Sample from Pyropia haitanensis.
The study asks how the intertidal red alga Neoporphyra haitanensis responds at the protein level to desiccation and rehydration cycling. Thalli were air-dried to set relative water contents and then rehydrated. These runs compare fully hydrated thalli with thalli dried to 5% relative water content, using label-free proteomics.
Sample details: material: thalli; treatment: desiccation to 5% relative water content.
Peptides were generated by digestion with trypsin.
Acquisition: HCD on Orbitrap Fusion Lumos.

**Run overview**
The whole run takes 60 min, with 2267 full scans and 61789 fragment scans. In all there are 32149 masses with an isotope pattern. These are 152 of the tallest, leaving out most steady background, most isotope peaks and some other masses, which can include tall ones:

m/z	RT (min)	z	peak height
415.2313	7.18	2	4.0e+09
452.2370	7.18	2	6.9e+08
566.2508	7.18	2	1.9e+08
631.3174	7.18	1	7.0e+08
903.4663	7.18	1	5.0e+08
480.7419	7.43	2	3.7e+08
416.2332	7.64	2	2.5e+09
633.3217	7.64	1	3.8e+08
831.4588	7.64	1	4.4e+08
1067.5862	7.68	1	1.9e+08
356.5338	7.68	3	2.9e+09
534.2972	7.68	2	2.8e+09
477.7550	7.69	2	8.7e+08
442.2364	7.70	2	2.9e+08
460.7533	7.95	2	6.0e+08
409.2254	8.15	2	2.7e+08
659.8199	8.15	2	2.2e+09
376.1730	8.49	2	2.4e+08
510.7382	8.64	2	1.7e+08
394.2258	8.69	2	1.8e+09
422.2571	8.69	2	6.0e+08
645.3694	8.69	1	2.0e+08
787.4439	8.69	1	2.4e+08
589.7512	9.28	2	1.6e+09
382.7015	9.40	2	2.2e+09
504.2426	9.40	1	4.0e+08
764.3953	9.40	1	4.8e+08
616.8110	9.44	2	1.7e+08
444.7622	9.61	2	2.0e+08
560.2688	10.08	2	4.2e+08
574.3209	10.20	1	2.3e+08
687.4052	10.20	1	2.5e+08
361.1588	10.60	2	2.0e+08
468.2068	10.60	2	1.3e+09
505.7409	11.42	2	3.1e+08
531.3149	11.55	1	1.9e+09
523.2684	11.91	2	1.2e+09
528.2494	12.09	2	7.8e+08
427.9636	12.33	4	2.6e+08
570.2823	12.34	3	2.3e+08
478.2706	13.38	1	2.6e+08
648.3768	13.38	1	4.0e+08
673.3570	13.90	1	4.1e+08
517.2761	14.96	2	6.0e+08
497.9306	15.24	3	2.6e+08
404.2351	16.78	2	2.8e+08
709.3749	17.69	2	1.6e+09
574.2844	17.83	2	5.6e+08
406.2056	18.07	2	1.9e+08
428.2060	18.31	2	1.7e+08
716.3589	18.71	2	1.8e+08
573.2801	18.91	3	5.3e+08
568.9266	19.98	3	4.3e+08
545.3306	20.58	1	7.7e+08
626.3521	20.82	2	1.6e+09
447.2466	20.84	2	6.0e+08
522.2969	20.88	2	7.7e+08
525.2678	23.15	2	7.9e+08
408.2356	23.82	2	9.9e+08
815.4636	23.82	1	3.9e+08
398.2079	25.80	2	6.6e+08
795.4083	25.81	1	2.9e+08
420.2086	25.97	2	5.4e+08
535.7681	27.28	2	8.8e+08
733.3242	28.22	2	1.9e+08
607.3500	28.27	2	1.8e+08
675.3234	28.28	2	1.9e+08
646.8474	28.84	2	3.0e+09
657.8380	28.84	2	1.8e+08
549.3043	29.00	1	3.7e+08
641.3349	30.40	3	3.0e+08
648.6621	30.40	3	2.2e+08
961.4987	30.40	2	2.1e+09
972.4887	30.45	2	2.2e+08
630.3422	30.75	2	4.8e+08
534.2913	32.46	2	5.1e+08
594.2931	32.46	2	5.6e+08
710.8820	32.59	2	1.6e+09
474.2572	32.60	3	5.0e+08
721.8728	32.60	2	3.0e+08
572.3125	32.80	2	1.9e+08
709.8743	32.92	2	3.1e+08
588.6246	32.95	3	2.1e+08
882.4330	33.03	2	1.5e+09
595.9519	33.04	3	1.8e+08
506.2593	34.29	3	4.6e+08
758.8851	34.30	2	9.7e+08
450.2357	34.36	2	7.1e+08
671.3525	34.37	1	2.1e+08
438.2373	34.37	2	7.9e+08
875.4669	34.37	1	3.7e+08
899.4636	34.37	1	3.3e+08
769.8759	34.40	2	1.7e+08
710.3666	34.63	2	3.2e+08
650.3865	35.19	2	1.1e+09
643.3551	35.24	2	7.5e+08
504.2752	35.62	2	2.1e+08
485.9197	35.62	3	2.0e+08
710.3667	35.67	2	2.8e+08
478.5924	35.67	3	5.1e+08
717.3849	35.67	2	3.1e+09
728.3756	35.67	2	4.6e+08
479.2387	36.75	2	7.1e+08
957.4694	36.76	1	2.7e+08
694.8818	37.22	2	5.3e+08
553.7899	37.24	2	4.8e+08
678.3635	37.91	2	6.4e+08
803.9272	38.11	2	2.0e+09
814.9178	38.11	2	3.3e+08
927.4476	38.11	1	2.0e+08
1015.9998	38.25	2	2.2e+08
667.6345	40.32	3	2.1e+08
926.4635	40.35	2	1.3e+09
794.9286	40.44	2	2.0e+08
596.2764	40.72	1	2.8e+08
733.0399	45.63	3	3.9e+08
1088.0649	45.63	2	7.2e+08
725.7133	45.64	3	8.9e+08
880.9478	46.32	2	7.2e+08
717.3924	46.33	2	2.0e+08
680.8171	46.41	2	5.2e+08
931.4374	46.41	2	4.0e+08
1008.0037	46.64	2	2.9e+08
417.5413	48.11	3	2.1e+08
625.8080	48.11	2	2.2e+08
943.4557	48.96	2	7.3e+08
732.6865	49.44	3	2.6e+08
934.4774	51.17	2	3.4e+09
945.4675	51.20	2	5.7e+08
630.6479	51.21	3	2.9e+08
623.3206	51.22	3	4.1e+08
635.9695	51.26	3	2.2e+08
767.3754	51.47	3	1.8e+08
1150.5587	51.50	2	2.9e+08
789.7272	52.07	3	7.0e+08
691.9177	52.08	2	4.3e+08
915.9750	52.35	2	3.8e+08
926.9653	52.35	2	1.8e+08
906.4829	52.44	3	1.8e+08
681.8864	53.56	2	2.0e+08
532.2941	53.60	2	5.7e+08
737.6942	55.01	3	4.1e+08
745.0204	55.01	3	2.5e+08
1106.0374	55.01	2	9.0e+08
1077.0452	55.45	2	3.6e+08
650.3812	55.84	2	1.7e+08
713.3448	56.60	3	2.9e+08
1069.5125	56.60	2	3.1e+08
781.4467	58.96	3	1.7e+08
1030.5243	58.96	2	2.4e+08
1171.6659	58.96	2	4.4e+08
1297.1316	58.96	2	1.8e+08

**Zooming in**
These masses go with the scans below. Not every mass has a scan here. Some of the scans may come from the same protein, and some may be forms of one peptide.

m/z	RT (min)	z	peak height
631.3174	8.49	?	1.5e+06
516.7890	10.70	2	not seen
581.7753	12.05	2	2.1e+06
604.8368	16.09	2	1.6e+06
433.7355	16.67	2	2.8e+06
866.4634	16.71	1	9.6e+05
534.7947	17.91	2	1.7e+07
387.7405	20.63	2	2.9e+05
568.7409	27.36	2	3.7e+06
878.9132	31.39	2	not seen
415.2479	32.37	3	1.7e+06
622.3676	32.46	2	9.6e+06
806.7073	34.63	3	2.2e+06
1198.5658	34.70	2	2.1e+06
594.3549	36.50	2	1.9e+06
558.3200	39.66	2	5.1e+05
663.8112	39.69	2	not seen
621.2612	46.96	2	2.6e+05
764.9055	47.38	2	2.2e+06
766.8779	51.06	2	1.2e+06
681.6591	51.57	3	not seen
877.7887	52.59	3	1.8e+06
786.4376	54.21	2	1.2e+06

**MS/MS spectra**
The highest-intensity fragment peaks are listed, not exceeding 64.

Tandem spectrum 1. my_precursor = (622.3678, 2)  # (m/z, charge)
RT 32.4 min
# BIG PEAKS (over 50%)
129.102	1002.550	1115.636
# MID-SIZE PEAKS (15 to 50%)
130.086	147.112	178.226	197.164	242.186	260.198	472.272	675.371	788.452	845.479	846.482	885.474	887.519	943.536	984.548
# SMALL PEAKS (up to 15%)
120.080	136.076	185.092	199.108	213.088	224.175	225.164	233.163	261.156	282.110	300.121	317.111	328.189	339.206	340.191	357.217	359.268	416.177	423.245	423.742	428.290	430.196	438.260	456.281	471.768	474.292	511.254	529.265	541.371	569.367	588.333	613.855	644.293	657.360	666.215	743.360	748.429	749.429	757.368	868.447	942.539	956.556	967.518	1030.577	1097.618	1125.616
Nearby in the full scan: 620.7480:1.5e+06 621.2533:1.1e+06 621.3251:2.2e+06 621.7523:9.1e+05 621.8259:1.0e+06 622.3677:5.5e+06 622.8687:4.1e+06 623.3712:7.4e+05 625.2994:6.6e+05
Call: KLDVLSNDVLK - high, 99%
Peak identities: 129.10 -> y1-H2O, 130.09 -> y1-NH3, 147.11 -> y1, 224.18 -> b2-H2O, 225.16 -> b2-NH3, 242.19 -> b2, 260.20 -> y2, 317.11 -> int. SND, 328.19 -> int. LDV, 339.21 -> b3-H2O, 340.19 -> b3-NH3, 357.22 -> b3, 359.27 -> y3, 416.18 -> int. SNDV, 428.29 -> a4, 430.20 -> int. LSND, 456.28 -> b4, 474.29 -> y4, 541.37 -> a5, 569.37 -> b5, 588.33 -> y5, 613.86 -> precursor-NH3++, 657.36 -> y6-H2O, 675.37 -> y6, 788.45 -> y7, 868.45 -> b8-NH3, 885.47 -> b8, 887.52 -> y8, 967.52 -> b9-NH3, 984.55 -> b9, 1002.55 -> y9, 1097.62 -> b10, 1115.64 -> y10

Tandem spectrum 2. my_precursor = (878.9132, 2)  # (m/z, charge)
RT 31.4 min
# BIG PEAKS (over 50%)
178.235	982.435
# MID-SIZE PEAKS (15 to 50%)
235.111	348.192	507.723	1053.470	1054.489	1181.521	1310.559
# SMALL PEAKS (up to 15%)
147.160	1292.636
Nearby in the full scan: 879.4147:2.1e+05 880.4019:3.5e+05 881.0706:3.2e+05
Call: SFLVEQAGGMSTTGSER - fairly high, 90%
Peak identities: 235.11 -> b2, 348.19 -> b3, 982.44 -> y10, 1053.47 -> y11, 1181.52 -> y12, 1310.56 -> y13

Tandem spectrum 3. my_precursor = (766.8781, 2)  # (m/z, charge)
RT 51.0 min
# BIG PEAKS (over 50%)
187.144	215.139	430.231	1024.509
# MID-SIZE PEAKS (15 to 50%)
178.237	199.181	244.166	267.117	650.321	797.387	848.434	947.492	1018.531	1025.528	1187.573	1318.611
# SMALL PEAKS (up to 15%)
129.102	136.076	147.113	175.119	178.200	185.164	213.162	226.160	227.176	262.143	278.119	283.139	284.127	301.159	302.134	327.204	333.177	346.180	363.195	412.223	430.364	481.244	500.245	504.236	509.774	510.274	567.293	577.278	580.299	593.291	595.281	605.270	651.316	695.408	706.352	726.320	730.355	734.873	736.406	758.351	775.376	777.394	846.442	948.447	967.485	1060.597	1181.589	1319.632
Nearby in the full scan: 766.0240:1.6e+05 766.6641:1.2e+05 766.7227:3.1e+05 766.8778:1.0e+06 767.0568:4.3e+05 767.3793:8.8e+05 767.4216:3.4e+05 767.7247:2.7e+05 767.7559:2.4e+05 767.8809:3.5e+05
Call: TLMYGGIFGYPADK - high, 99%
Peak identities: 129.10 -> y1-H2O, 136.08 -> imm Y, 147.11 -> y1, 187.14 -> a2, 215.14 -> b2, 262.14 -> y2, 284.13 -> int. PAD, 333.18 -> y3, 346.18 -> b3, 412.22 -> y4-H2O, 430.23 -> y4, 481.24 -> int. IFGY, 593.29 -> y5, 605.27 -> b6-H2O, 650.32 -> y6, 758.35 -> precursor-NH3++, 797.39 -> y7, 967.49 -> y9, 1024.51 -> y10, 1187.57 -> y11, 1318.61 -> y12

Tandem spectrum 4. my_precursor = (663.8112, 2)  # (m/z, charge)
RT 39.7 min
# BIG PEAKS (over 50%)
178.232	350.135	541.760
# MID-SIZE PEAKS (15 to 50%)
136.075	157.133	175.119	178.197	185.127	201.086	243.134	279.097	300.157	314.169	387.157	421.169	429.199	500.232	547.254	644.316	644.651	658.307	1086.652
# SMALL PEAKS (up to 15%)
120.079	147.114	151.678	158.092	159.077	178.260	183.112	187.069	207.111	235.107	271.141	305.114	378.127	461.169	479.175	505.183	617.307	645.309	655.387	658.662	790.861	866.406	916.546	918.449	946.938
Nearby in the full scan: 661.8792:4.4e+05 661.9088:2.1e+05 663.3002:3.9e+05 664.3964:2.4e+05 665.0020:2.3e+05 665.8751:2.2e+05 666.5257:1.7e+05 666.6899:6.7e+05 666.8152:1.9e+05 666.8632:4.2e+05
Call: unknown

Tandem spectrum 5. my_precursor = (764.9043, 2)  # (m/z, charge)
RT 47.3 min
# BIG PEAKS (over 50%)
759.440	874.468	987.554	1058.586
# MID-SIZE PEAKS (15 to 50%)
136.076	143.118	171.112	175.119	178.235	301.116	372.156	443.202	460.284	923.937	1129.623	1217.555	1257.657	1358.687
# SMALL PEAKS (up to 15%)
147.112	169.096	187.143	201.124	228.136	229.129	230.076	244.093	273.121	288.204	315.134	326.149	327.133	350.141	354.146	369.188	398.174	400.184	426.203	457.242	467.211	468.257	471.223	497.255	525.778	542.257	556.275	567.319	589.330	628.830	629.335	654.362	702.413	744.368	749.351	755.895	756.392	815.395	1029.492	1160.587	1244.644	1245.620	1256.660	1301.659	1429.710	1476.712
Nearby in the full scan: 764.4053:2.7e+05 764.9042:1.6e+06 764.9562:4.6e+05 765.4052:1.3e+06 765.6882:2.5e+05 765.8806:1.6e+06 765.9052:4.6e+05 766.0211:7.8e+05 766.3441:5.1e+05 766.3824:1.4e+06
Call: VAGGDAALDGLEATLR - high, 99%
Peak identities: 143.12 -> a2, 171.11 -> b2, 175.12 -> y1, 228.14 -> b3, 230.08 -> int. GGD, 244.09 -> int. GDA, 288.20 -> y2, 301.12 -> int. AGGD, 400.18 -> b5, 460.28 -> y4, 471.22 -> b6, 542.26 -> b7, 589.33 -> y5, 702.41 -> y6, 755.90 -> precursor-H2O++, 756.39 -> precursor-NH3++, 759.44 -> y7, 874.47 -> y8, 987.55 -> y9, 1058.59 -> y10, 1129.62 -> y11, 1244.64 -> y12, 1301.66 -> y13, 1358.69 -> y14, 1429.71 -> y15
Probable second peptide in the scan: VTLGMDVAASEFYK (2+), giving 147.11 -> y1, 201.12 -> b2, 457.24 -> y3, 815.40 -> y7, 1029.49 -> y9, 1217.56 -> y11

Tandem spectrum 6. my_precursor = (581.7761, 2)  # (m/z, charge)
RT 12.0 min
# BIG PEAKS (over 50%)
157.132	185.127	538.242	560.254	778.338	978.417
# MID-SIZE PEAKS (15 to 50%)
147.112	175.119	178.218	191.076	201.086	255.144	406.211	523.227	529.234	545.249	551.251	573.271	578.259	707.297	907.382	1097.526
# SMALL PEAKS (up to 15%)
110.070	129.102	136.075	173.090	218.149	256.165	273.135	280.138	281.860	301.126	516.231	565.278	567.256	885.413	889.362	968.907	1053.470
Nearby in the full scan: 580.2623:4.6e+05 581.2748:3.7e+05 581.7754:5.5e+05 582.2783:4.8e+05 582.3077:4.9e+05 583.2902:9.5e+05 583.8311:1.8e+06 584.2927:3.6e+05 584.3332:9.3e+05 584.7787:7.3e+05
Call: ALAEAEGDGMAK - high, 99%
Peak identities: 129.10 -> y1-H2O, 147.11 -> y1, 157.13 -> a2, 173.09 -> int. AE-CO, 185.13 -> b2, 201.09 -> int. AE, 218.15 -> y2, 256.17 -> b3, 406.21 -> y4, 560.25 -> y6-H2O, 578.26 -> y6, 707.30 -> y7, 778.34 -> y8, 889.36 -> y9-H2O, 907.38 -> y9, 978.42 -> y10

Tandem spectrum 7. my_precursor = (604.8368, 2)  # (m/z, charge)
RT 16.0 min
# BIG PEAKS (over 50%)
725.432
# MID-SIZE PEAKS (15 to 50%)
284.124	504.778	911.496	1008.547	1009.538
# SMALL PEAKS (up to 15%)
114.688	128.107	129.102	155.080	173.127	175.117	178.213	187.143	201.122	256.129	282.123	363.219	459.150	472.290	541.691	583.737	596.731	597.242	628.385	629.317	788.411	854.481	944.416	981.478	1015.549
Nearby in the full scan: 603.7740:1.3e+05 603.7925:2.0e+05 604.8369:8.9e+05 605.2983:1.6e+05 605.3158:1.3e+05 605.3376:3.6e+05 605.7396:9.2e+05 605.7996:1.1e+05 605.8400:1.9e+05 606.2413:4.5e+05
Call: VTPGEPGVTPVR - high, 99%
Peak identities: 155.08 -> int. PG, 173.13 -> a2, 175.12 -> y1, 201.12 -> b2, 256.13 -> int. TPG, 284.12 -> int. PGE, 363.22 -> y7++, 472.29 -> y4, 504.78 -> y10++, 628.39 -> y6, 725.43 -> y7, 854.48 -> y8, 911.50 -> y9, 1008.55 -> y10

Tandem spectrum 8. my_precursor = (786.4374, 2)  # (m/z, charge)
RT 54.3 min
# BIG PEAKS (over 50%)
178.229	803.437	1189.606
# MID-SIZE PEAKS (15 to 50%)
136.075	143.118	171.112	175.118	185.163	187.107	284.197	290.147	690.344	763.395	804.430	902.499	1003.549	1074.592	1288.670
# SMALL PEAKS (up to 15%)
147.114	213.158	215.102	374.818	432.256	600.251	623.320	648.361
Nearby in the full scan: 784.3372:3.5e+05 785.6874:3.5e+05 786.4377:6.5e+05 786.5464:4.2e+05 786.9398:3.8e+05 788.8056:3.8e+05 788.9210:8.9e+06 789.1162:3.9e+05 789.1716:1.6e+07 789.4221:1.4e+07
Call: AVLVDATVLATLDDR - high, 99%
Peak identities: 143.12 -> a2, 171.11 -> b2, 175.12 -> y1, 187.11 -> int. VD-CO, 215.10 -> int. VD, 284.20 -> b3, 290.15 -> y2, 690.34 -> y6, 803.44 -> y7, 902.50 -> y8, 1003.55 -> y9, 1074.59 -> y10, 1189.61 -> y11, 1288.67 -> y12

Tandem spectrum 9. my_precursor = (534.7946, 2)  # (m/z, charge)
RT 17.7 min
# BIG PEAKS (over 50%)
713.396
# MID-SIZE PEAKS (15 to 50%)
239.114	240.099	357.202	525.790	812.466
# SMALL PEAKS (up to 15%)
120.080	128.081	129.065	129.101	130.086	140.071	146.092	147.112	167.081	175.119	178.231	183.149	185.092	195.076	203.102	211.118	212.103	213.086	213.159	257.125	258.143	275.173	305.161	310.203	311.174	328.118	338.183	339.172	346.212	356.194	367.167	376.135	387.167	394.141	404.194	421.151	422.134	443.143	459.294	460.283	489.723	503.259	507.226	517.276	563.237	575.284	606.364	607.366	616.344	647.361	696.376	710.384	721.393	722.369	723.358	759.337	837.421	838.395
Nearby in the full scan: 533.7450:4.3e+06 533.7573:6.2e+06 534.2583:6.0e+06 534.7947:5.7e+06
Call: QQVPLVNDR - high, 99%
Peak identities: 175.12 -> y1, 213.16 -> int. LV, 239.11 -> b2-H2O, 240.10 -> b2-NH3, 257.13 -> b2, 338.18 -> b3-H2O, 356.19 -> b3, 357.20 -> y6++, 387.17 -> y3-NH3, 404.19 -> y3, 503.26 -> y4, 525.79 -> precursor-H2O++, 616.34 -> y5, 696.38 -> y6-NH3, 713.40 -> y6, 812.47 -> y7

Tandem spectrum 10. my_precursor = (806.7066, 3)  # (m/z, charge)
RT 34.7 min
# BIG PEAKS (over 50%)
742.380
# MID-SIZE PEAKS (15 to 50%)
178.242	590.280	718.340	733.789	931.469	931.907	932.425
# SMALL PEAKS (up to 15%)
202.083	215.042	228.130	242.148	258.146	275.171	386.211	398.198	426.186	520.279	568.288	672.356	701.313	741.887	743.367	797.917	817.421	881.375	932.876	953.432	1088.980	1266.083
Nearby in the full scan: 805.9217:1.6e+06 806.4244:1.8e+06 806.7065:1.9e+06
Call: AGISNLTGYEDSGSVNIQGEEQK with a sodium ion in place of a proton (+21.982 Da) (unlocalised) - low, 40%
Peak identities: 242.15 -> b3, 258.15 -> y2-NH3, 275.17 -> y2, 386.21 -> y3-H2O, 590.28 -> y5, 701.31 -> y6-NH3, 718.34 -> y6, 881.38 -> y16++, 931.91 -> y17++, 1088.98 -> y20++

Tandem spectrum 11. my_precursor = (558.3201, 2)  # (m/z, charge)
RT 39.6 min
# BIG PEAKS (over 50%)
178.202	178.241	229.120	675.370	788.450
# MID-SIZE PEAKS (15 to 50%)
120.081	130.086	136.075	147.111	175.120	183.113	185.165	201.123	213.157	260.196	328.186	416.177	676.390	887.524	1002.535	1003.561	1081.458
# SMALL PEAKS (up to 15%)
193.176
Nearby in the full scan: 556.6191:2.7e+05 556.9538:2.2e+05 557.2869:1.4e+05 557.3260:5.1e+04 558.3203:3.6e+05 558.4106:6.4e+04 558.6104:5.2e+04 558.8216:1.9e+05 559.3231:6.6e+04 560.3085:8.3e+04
Against scan 1, this peptide measures about 128.10 Da lighter. Shared peaks include that scan's y1, y2, y6, y7, y8 and y9. Moved by the same mass: scan 1's b3 to 229.12 (b2 here), b4 to 328.19 (b3 here).
Call: LDVLSNDVLK - high, 99%
Peak identities: 130.09 -> y1-NH3, 147.11 -> y1, 185.17 -> int. VL-CO, 201.12 -> a2, 213.16 -> int. VL, 229.12 -> b2, 260.20 -> y2, 328.19 -> b3, 416.18 -> int. SNDV, 675.37 -> y6, 788.45 -> y7, 887.52 -> y8, 1002.54 -> y9

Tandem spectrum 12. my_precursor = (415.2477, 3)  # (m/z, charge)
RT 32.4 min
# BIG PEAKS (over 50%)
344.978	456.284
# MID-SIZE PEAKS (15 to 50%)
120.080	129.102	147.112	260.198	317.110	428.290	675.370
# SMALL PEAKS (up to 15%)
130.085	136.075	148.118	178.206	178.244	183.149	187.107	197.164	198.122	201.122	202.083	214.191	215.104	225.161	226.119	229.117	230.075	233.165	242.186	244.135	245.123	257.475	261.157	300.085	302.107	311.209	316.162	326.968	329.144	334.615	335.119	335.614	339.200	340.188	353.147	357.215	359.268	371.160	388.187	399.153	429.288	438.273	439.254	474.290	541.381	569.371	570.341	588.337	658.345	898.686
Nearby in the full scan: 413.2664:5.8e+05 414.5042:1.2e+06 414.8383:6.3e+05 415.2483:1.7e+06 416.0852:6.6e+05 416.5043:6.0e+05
Same neutral mass as scan 1, at another charge and at about the same time. Recurring here: scan 1's b4, b5, y1, y2, y3, y4, y5 and y6.
Call: KLDVLSNDVLK - high, 99%
Peak identities: 129.10 -> y1-H2O, 130.09 -> y1-NH3, 147.11 -> y1, 214.19 -> a2, 225.16 -> b2-NH3, 242.19 -> b2, 260.20 -> y2, 317.11 -> int. SND, 329.14 -> int. NDV, 339.20 -> b3-H2O, 340.19 -> b3-NH3, 357.22 -> b3, 359.27 -> y3, 428.29 -> a4, 438.27 -> b4-H2O, 439.25 -> b4-NH3, 456.28 -> b4, 474.29 -> y4, 569.37 -> b5, 588.34 -> y5, 658.35 -> y6-NH3, 675.37 -> y6

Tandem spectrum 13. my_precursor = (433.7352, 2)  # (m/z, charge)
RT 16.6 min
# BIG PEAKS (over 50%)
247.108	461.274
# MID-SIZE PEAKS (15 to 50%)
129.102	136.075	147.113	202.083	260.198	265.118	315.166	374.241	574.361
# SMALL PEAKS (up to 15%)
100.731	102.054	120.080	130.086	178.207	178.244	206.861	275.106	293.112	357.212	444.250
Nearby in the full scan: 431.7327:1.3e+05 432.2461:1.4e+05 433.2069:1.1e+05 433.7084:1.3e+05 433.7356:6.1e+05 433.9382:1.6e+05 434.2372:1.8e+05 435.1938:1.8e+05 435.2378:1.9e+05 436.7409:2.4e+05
Call: EYISNLK - high, 99%
Peak identities: 102.05 -> a1, 129.10 -> y1-H2O, 130.09 -> y1-NH3, 136.08 -> imm Y, 147.11 -> y1, 202.08 -> int. SN, 260.20 -> y2, 265.12 -> a2, 275.11 -> b2-H2O, 293.11 -> b2, 315.17 -> int. ISN, 357.21 -> y3-NH3, 374.24 -> y3, 444.25 -> y4-NH3, 461.27 -> y4, 574.36 -> y5

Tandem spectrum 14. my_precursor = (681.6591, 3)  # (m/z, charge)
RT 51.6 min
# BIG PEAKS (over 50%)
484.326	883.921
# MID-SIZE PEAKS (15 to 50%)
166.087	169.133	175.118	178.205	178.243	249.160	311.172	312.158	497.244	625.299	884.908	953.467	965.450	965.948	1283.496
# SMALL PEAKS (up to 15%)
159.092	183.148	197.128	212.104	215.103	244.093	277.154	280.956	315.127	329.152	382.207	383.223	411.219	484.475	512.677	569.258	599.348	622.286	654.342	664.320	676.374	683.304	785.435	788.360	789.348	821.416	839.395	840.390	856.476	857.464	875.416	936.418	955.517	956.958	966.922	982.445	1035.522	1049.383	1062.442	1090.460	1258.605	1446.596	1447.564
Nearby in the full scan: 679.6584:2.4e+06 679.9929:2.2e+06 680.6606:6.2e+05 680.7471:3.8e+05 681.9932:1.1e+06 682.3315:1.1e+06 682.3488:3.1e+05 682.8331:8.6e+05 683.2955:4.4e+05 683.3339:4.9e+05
Call: IYSFNEANEPAWDPVLR plus a sodium ion in place of a proton (+21.982 Da), site not determined - fairly high, 90%
Peak identities: 159.09 -> imm W, 175.12 -> y1, 249.16 -> a2, 277.15 -> b2, 312.16 -> int. DPV, 484.33 -> y4, 599.35 -> y5, 625.30 -> b5, 785.44 -> y6, 840.39 -> y14++, 856.48 -> y7, 883.92 -> y15++, 965.45 -> y16++, 965.95 -> y16++ M+1, 1090.46 -> b9

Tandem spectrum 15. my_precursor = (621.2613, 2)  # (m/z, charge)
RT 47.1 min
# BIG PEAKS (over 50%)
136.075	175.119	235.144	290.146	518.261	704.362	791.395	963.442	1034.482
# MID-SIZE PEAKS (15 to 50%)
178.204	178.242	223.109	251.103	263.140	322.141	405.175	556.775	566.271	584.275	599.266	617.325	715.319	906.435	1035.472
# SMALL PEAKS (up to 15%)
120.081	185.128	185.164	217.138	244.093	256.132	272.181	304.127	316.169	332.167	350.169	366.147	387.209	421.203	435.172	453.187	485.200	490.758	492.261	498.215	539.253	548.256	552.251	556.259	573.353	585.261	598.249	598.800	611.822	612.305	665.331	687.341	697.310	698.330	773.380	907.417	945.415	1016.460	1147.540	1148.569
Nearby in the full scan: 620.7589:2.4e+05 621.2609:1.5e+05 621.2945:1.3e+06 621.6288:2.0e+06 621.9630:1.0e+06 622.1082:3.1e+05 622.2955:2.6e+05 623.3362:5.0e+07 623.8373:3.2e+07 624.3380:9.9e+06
Call: no reliable match
A peptide near this m/z would explain some peaks: YVSYAMIAGDSSVLDDR (3+), giving 175.12 -> y1, 263.14 -> b2, 290.15 -> y2, 350.17 -> b3, 405.18 -> y3, 518.26 -> y4, 584.28 -> b5, 617.33 -> y5, 704.36 -> y6, 791.40 -> y7, 963.44 -> y9, 1034.48 -> y10

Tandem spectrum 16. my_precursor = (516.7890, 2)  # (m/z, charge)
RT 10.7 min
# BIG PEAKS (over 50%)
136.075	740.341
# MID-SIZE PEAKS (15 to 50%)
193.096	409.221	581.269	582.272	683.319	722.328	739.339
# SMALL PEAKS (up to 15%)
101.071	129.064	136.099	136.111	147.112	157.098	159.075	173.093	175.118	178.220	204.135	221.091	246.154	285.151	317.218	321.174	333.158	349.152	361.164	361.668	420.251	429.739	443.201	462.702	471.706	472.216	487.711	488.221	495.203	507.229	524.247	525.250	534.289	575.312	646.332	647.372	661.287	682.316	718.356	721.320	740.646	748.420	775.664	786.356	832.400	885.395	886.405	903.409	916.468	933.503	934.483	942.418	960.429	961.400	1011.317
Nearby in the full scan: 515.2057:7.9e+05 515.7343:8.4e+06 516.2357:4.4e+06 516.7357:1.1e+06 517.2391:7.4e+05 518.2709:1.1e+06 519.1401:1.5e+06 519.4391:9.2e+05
Call: VGQTINVSSK - fairly high, 90%
Peak identities: 101.07 -> imm Q, 147.11 -> y1, 157.10 -> b2, 285.15 -> b3, 321.17 -> y3, 420.25 -> y4, 429.74 -> y8-H2O++, 534.29 -> y5, 647.37 -> y6, 748.42 -> y7, 916.47 -> y9-NH3, 933.50 -> y9

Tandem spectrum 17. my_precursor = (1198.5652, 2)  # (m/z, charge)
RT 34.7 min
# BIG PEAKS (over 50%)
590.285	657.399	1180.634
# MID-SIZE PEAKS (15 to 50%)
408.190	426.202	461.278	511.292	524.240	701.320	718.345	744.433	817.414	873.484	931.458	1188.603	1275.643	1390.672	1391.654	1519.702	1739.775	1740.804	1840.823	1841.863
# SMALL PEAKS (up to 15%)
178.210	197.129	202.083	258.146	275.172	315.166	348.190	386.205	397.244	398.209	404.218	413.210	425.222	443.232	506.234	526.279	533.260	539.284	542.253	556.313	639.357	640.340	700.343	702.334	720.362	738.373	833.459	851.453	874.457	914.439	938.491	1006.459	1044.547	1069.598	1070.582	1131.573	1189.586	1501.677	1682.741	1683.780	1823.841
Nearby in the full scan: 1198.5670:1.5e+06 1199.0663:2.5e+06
Call: AGISNLTGYEDSGSVNIQGEEQK - high, 99%
Peak identities: 258.15 -> y2-NH3, 275.17 -> y2, 386.21 -> y3-H2O, 404.22 -> y3, 425.22 -> b5-H2O, 426.20 -> b5-NH3, 443.23 -> b5, 533.26 -> y4, 539.28 -> b6-NH3, 556.31 -> b6, 590.29 -> y5, 639.36 -> b7-H2O, 640.34 -> b7-NH3, 700.34 -> y6-H2O, 701.32 -> y6-NH3, 718.35 -> y6, 1044.55 -> y9, 1131.57 -> y10, 1188.60 -> y11, 1189.59 -> precursor-H2O++, 1275.64 -> y12, 1390.67 -> y13, 1501.68 -> y14-H2O, 1519.70 -> y14, 1682.74 -> y15, 1739.78 -> y16, 1823.84 -> y17-NH3, 1840.82 -> y17

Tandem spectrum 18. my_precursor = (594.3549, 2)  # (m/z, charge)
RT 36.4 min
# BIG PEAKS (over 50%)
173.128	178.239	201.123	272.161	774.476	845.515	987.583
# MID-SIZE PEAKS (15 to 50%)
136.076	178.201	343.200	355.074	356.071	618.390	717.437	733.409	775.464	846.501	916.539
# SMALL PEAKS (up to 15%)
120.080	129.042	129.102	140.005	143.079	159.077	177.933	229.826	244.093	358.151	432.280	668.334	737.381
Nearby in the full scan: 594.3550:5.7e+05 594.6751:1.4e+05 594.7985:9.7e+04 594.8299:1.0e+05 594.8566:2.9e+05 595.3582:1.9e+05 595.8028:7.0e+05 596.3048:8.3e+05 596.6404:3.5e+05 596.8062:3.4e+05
Call: SLAAAGVSVLTAK - high, 99%
Peak identities: 129.10 -> y1-H2O, 173.13 -> a2, 201.12 -> b2, 272.16 -> b3, 343.20 -> b4, 432.28 -> y4, 618.39 -> y6, 717.44 -> y7, 774.48 -> y8, 845.52 -> y9, 916.54 -> y10, 987.58 -> y11

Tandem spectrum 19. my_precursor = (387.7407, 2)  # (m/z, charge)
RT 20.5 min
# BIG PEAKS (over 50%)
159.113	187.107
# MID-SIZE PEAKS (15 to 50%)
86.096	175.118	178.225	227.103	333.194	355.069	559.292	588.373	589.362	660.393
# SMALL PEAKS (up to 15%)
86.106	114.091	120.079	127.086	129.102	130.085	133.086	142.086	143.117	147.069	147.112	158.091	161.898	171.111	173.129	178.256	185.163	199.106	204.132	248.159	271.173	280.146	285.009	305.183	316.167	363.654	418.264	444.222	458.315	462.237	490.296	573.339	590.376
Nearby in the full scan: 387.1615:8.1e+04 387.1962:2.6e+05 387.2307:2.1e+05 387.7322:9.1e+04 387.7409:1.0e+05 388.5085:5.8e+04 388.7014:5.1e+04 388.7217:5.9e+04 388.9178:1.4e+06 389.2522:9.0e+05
Call: SVGILGTK - medium, 80%
Peak identities: 86.10 -> imm L/I, 129.10 -> y1-H2O, 130.09 -> y1-NH3, 143.12 -> int. GI-CO, 147.11 -> y1, 159.11 -> a2, 171.11 -> int. GI, 187.11 -> b2, 248.16 -> y2, 305.18 -> y3, 418.26 -> y4, 588.37 -> y6

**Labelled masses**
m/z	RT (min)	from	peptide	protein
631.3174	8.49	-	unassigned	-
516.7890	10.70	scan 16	VGQTINVSSK	rpl3
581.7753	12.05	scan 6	ALAEAEGDGMAK	Uncharacterized protein (A0ACC3CC29)
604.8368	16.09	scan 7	VTPGEPGVTPVR	Uncharacterized protein (A0ACC3CC29)
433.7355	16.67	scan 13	EYISNLK	Uncharacterized protein (A0ACC3BS32)
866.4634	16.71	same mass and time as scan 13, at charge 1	EYISNLK	Uncharacterized protein (A0ACC3BS32)
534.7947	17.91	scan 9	QQVPLVNDR	psbE
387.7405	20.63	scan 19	SVGILGTK (uncertain)	rpl3, if the peptide is right
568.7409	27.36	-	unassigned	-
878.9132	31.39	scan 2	SFLVEQAGGMSTTGSER	Uncharacterized protein (A0ACC3BS32)
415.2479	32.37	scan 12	KLDVLSNDVLK	Uncharacterized protein (A0ACC3BS32)
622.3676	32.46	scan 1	KLDVLSNDVLK	Uncharacterized protein (A0ACC3BS32)
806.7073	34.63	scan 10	AGISNLTGYEDSGSVNIQGEEQK plus a sodium ion in place of a proton (+21.982 Da), site not determined (only a guess)	Uncharacterized protein (A0ACC3BS32), if the peptide is right
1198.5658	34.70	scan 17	AGISNLTGYEDSGSVNIQGEEQK	Uncharacterized protein (A0ACC3BS32)
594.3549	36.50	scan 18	SLAAAGVSVLTAK	Uncharacterized protein (A0ACC3CC29)
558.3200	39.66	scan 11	LDVLSNDVLK	Uncharacterized protein (A0ACC3BS32)
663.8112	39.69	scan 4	unassigned	-
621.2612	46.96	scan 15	unassigned	-
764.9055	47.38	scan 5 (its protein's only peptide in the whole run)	VAGGDAALDGLEATLR	Uncharacterized protein (A0ACC3BPR2) (rests on one peptide)
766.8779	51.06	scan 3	TLMYGGIFGYPADK	Uncharacterized protein (A0ACC3BS32)
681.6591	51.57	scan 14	IYSFNEANEPAWDPVLR + a sodium ion in place of a proton (+21.982 Da) (site open)	Uncharacterized protein (A0ACC3BS32)
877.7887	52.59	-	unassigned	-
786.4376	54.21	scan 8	AVLVDATVLATLDDR	Uncharacterized protein (A0ACC3C8M3)

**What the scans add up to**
- Scans 1, 2, 3, 11, 12, 13, 14 and 17: 7 peptides of Uncharacterized protein (I4F81_003392, A0ACC3BS32, Pyropia yezoensis). These scans cover residues 87-120, 261-284, 309-322 and 339-355 of its 389 residues. Scan 10 may belong here too.
- Scans 6, 7 and 18: 3 peptides of Uncharacterized protein (I4F81_010057, A0ACC3CC29, Pyropia yezoensis). These scans cover residues 200-212, 336-347 and 500-511 of its 584 residues.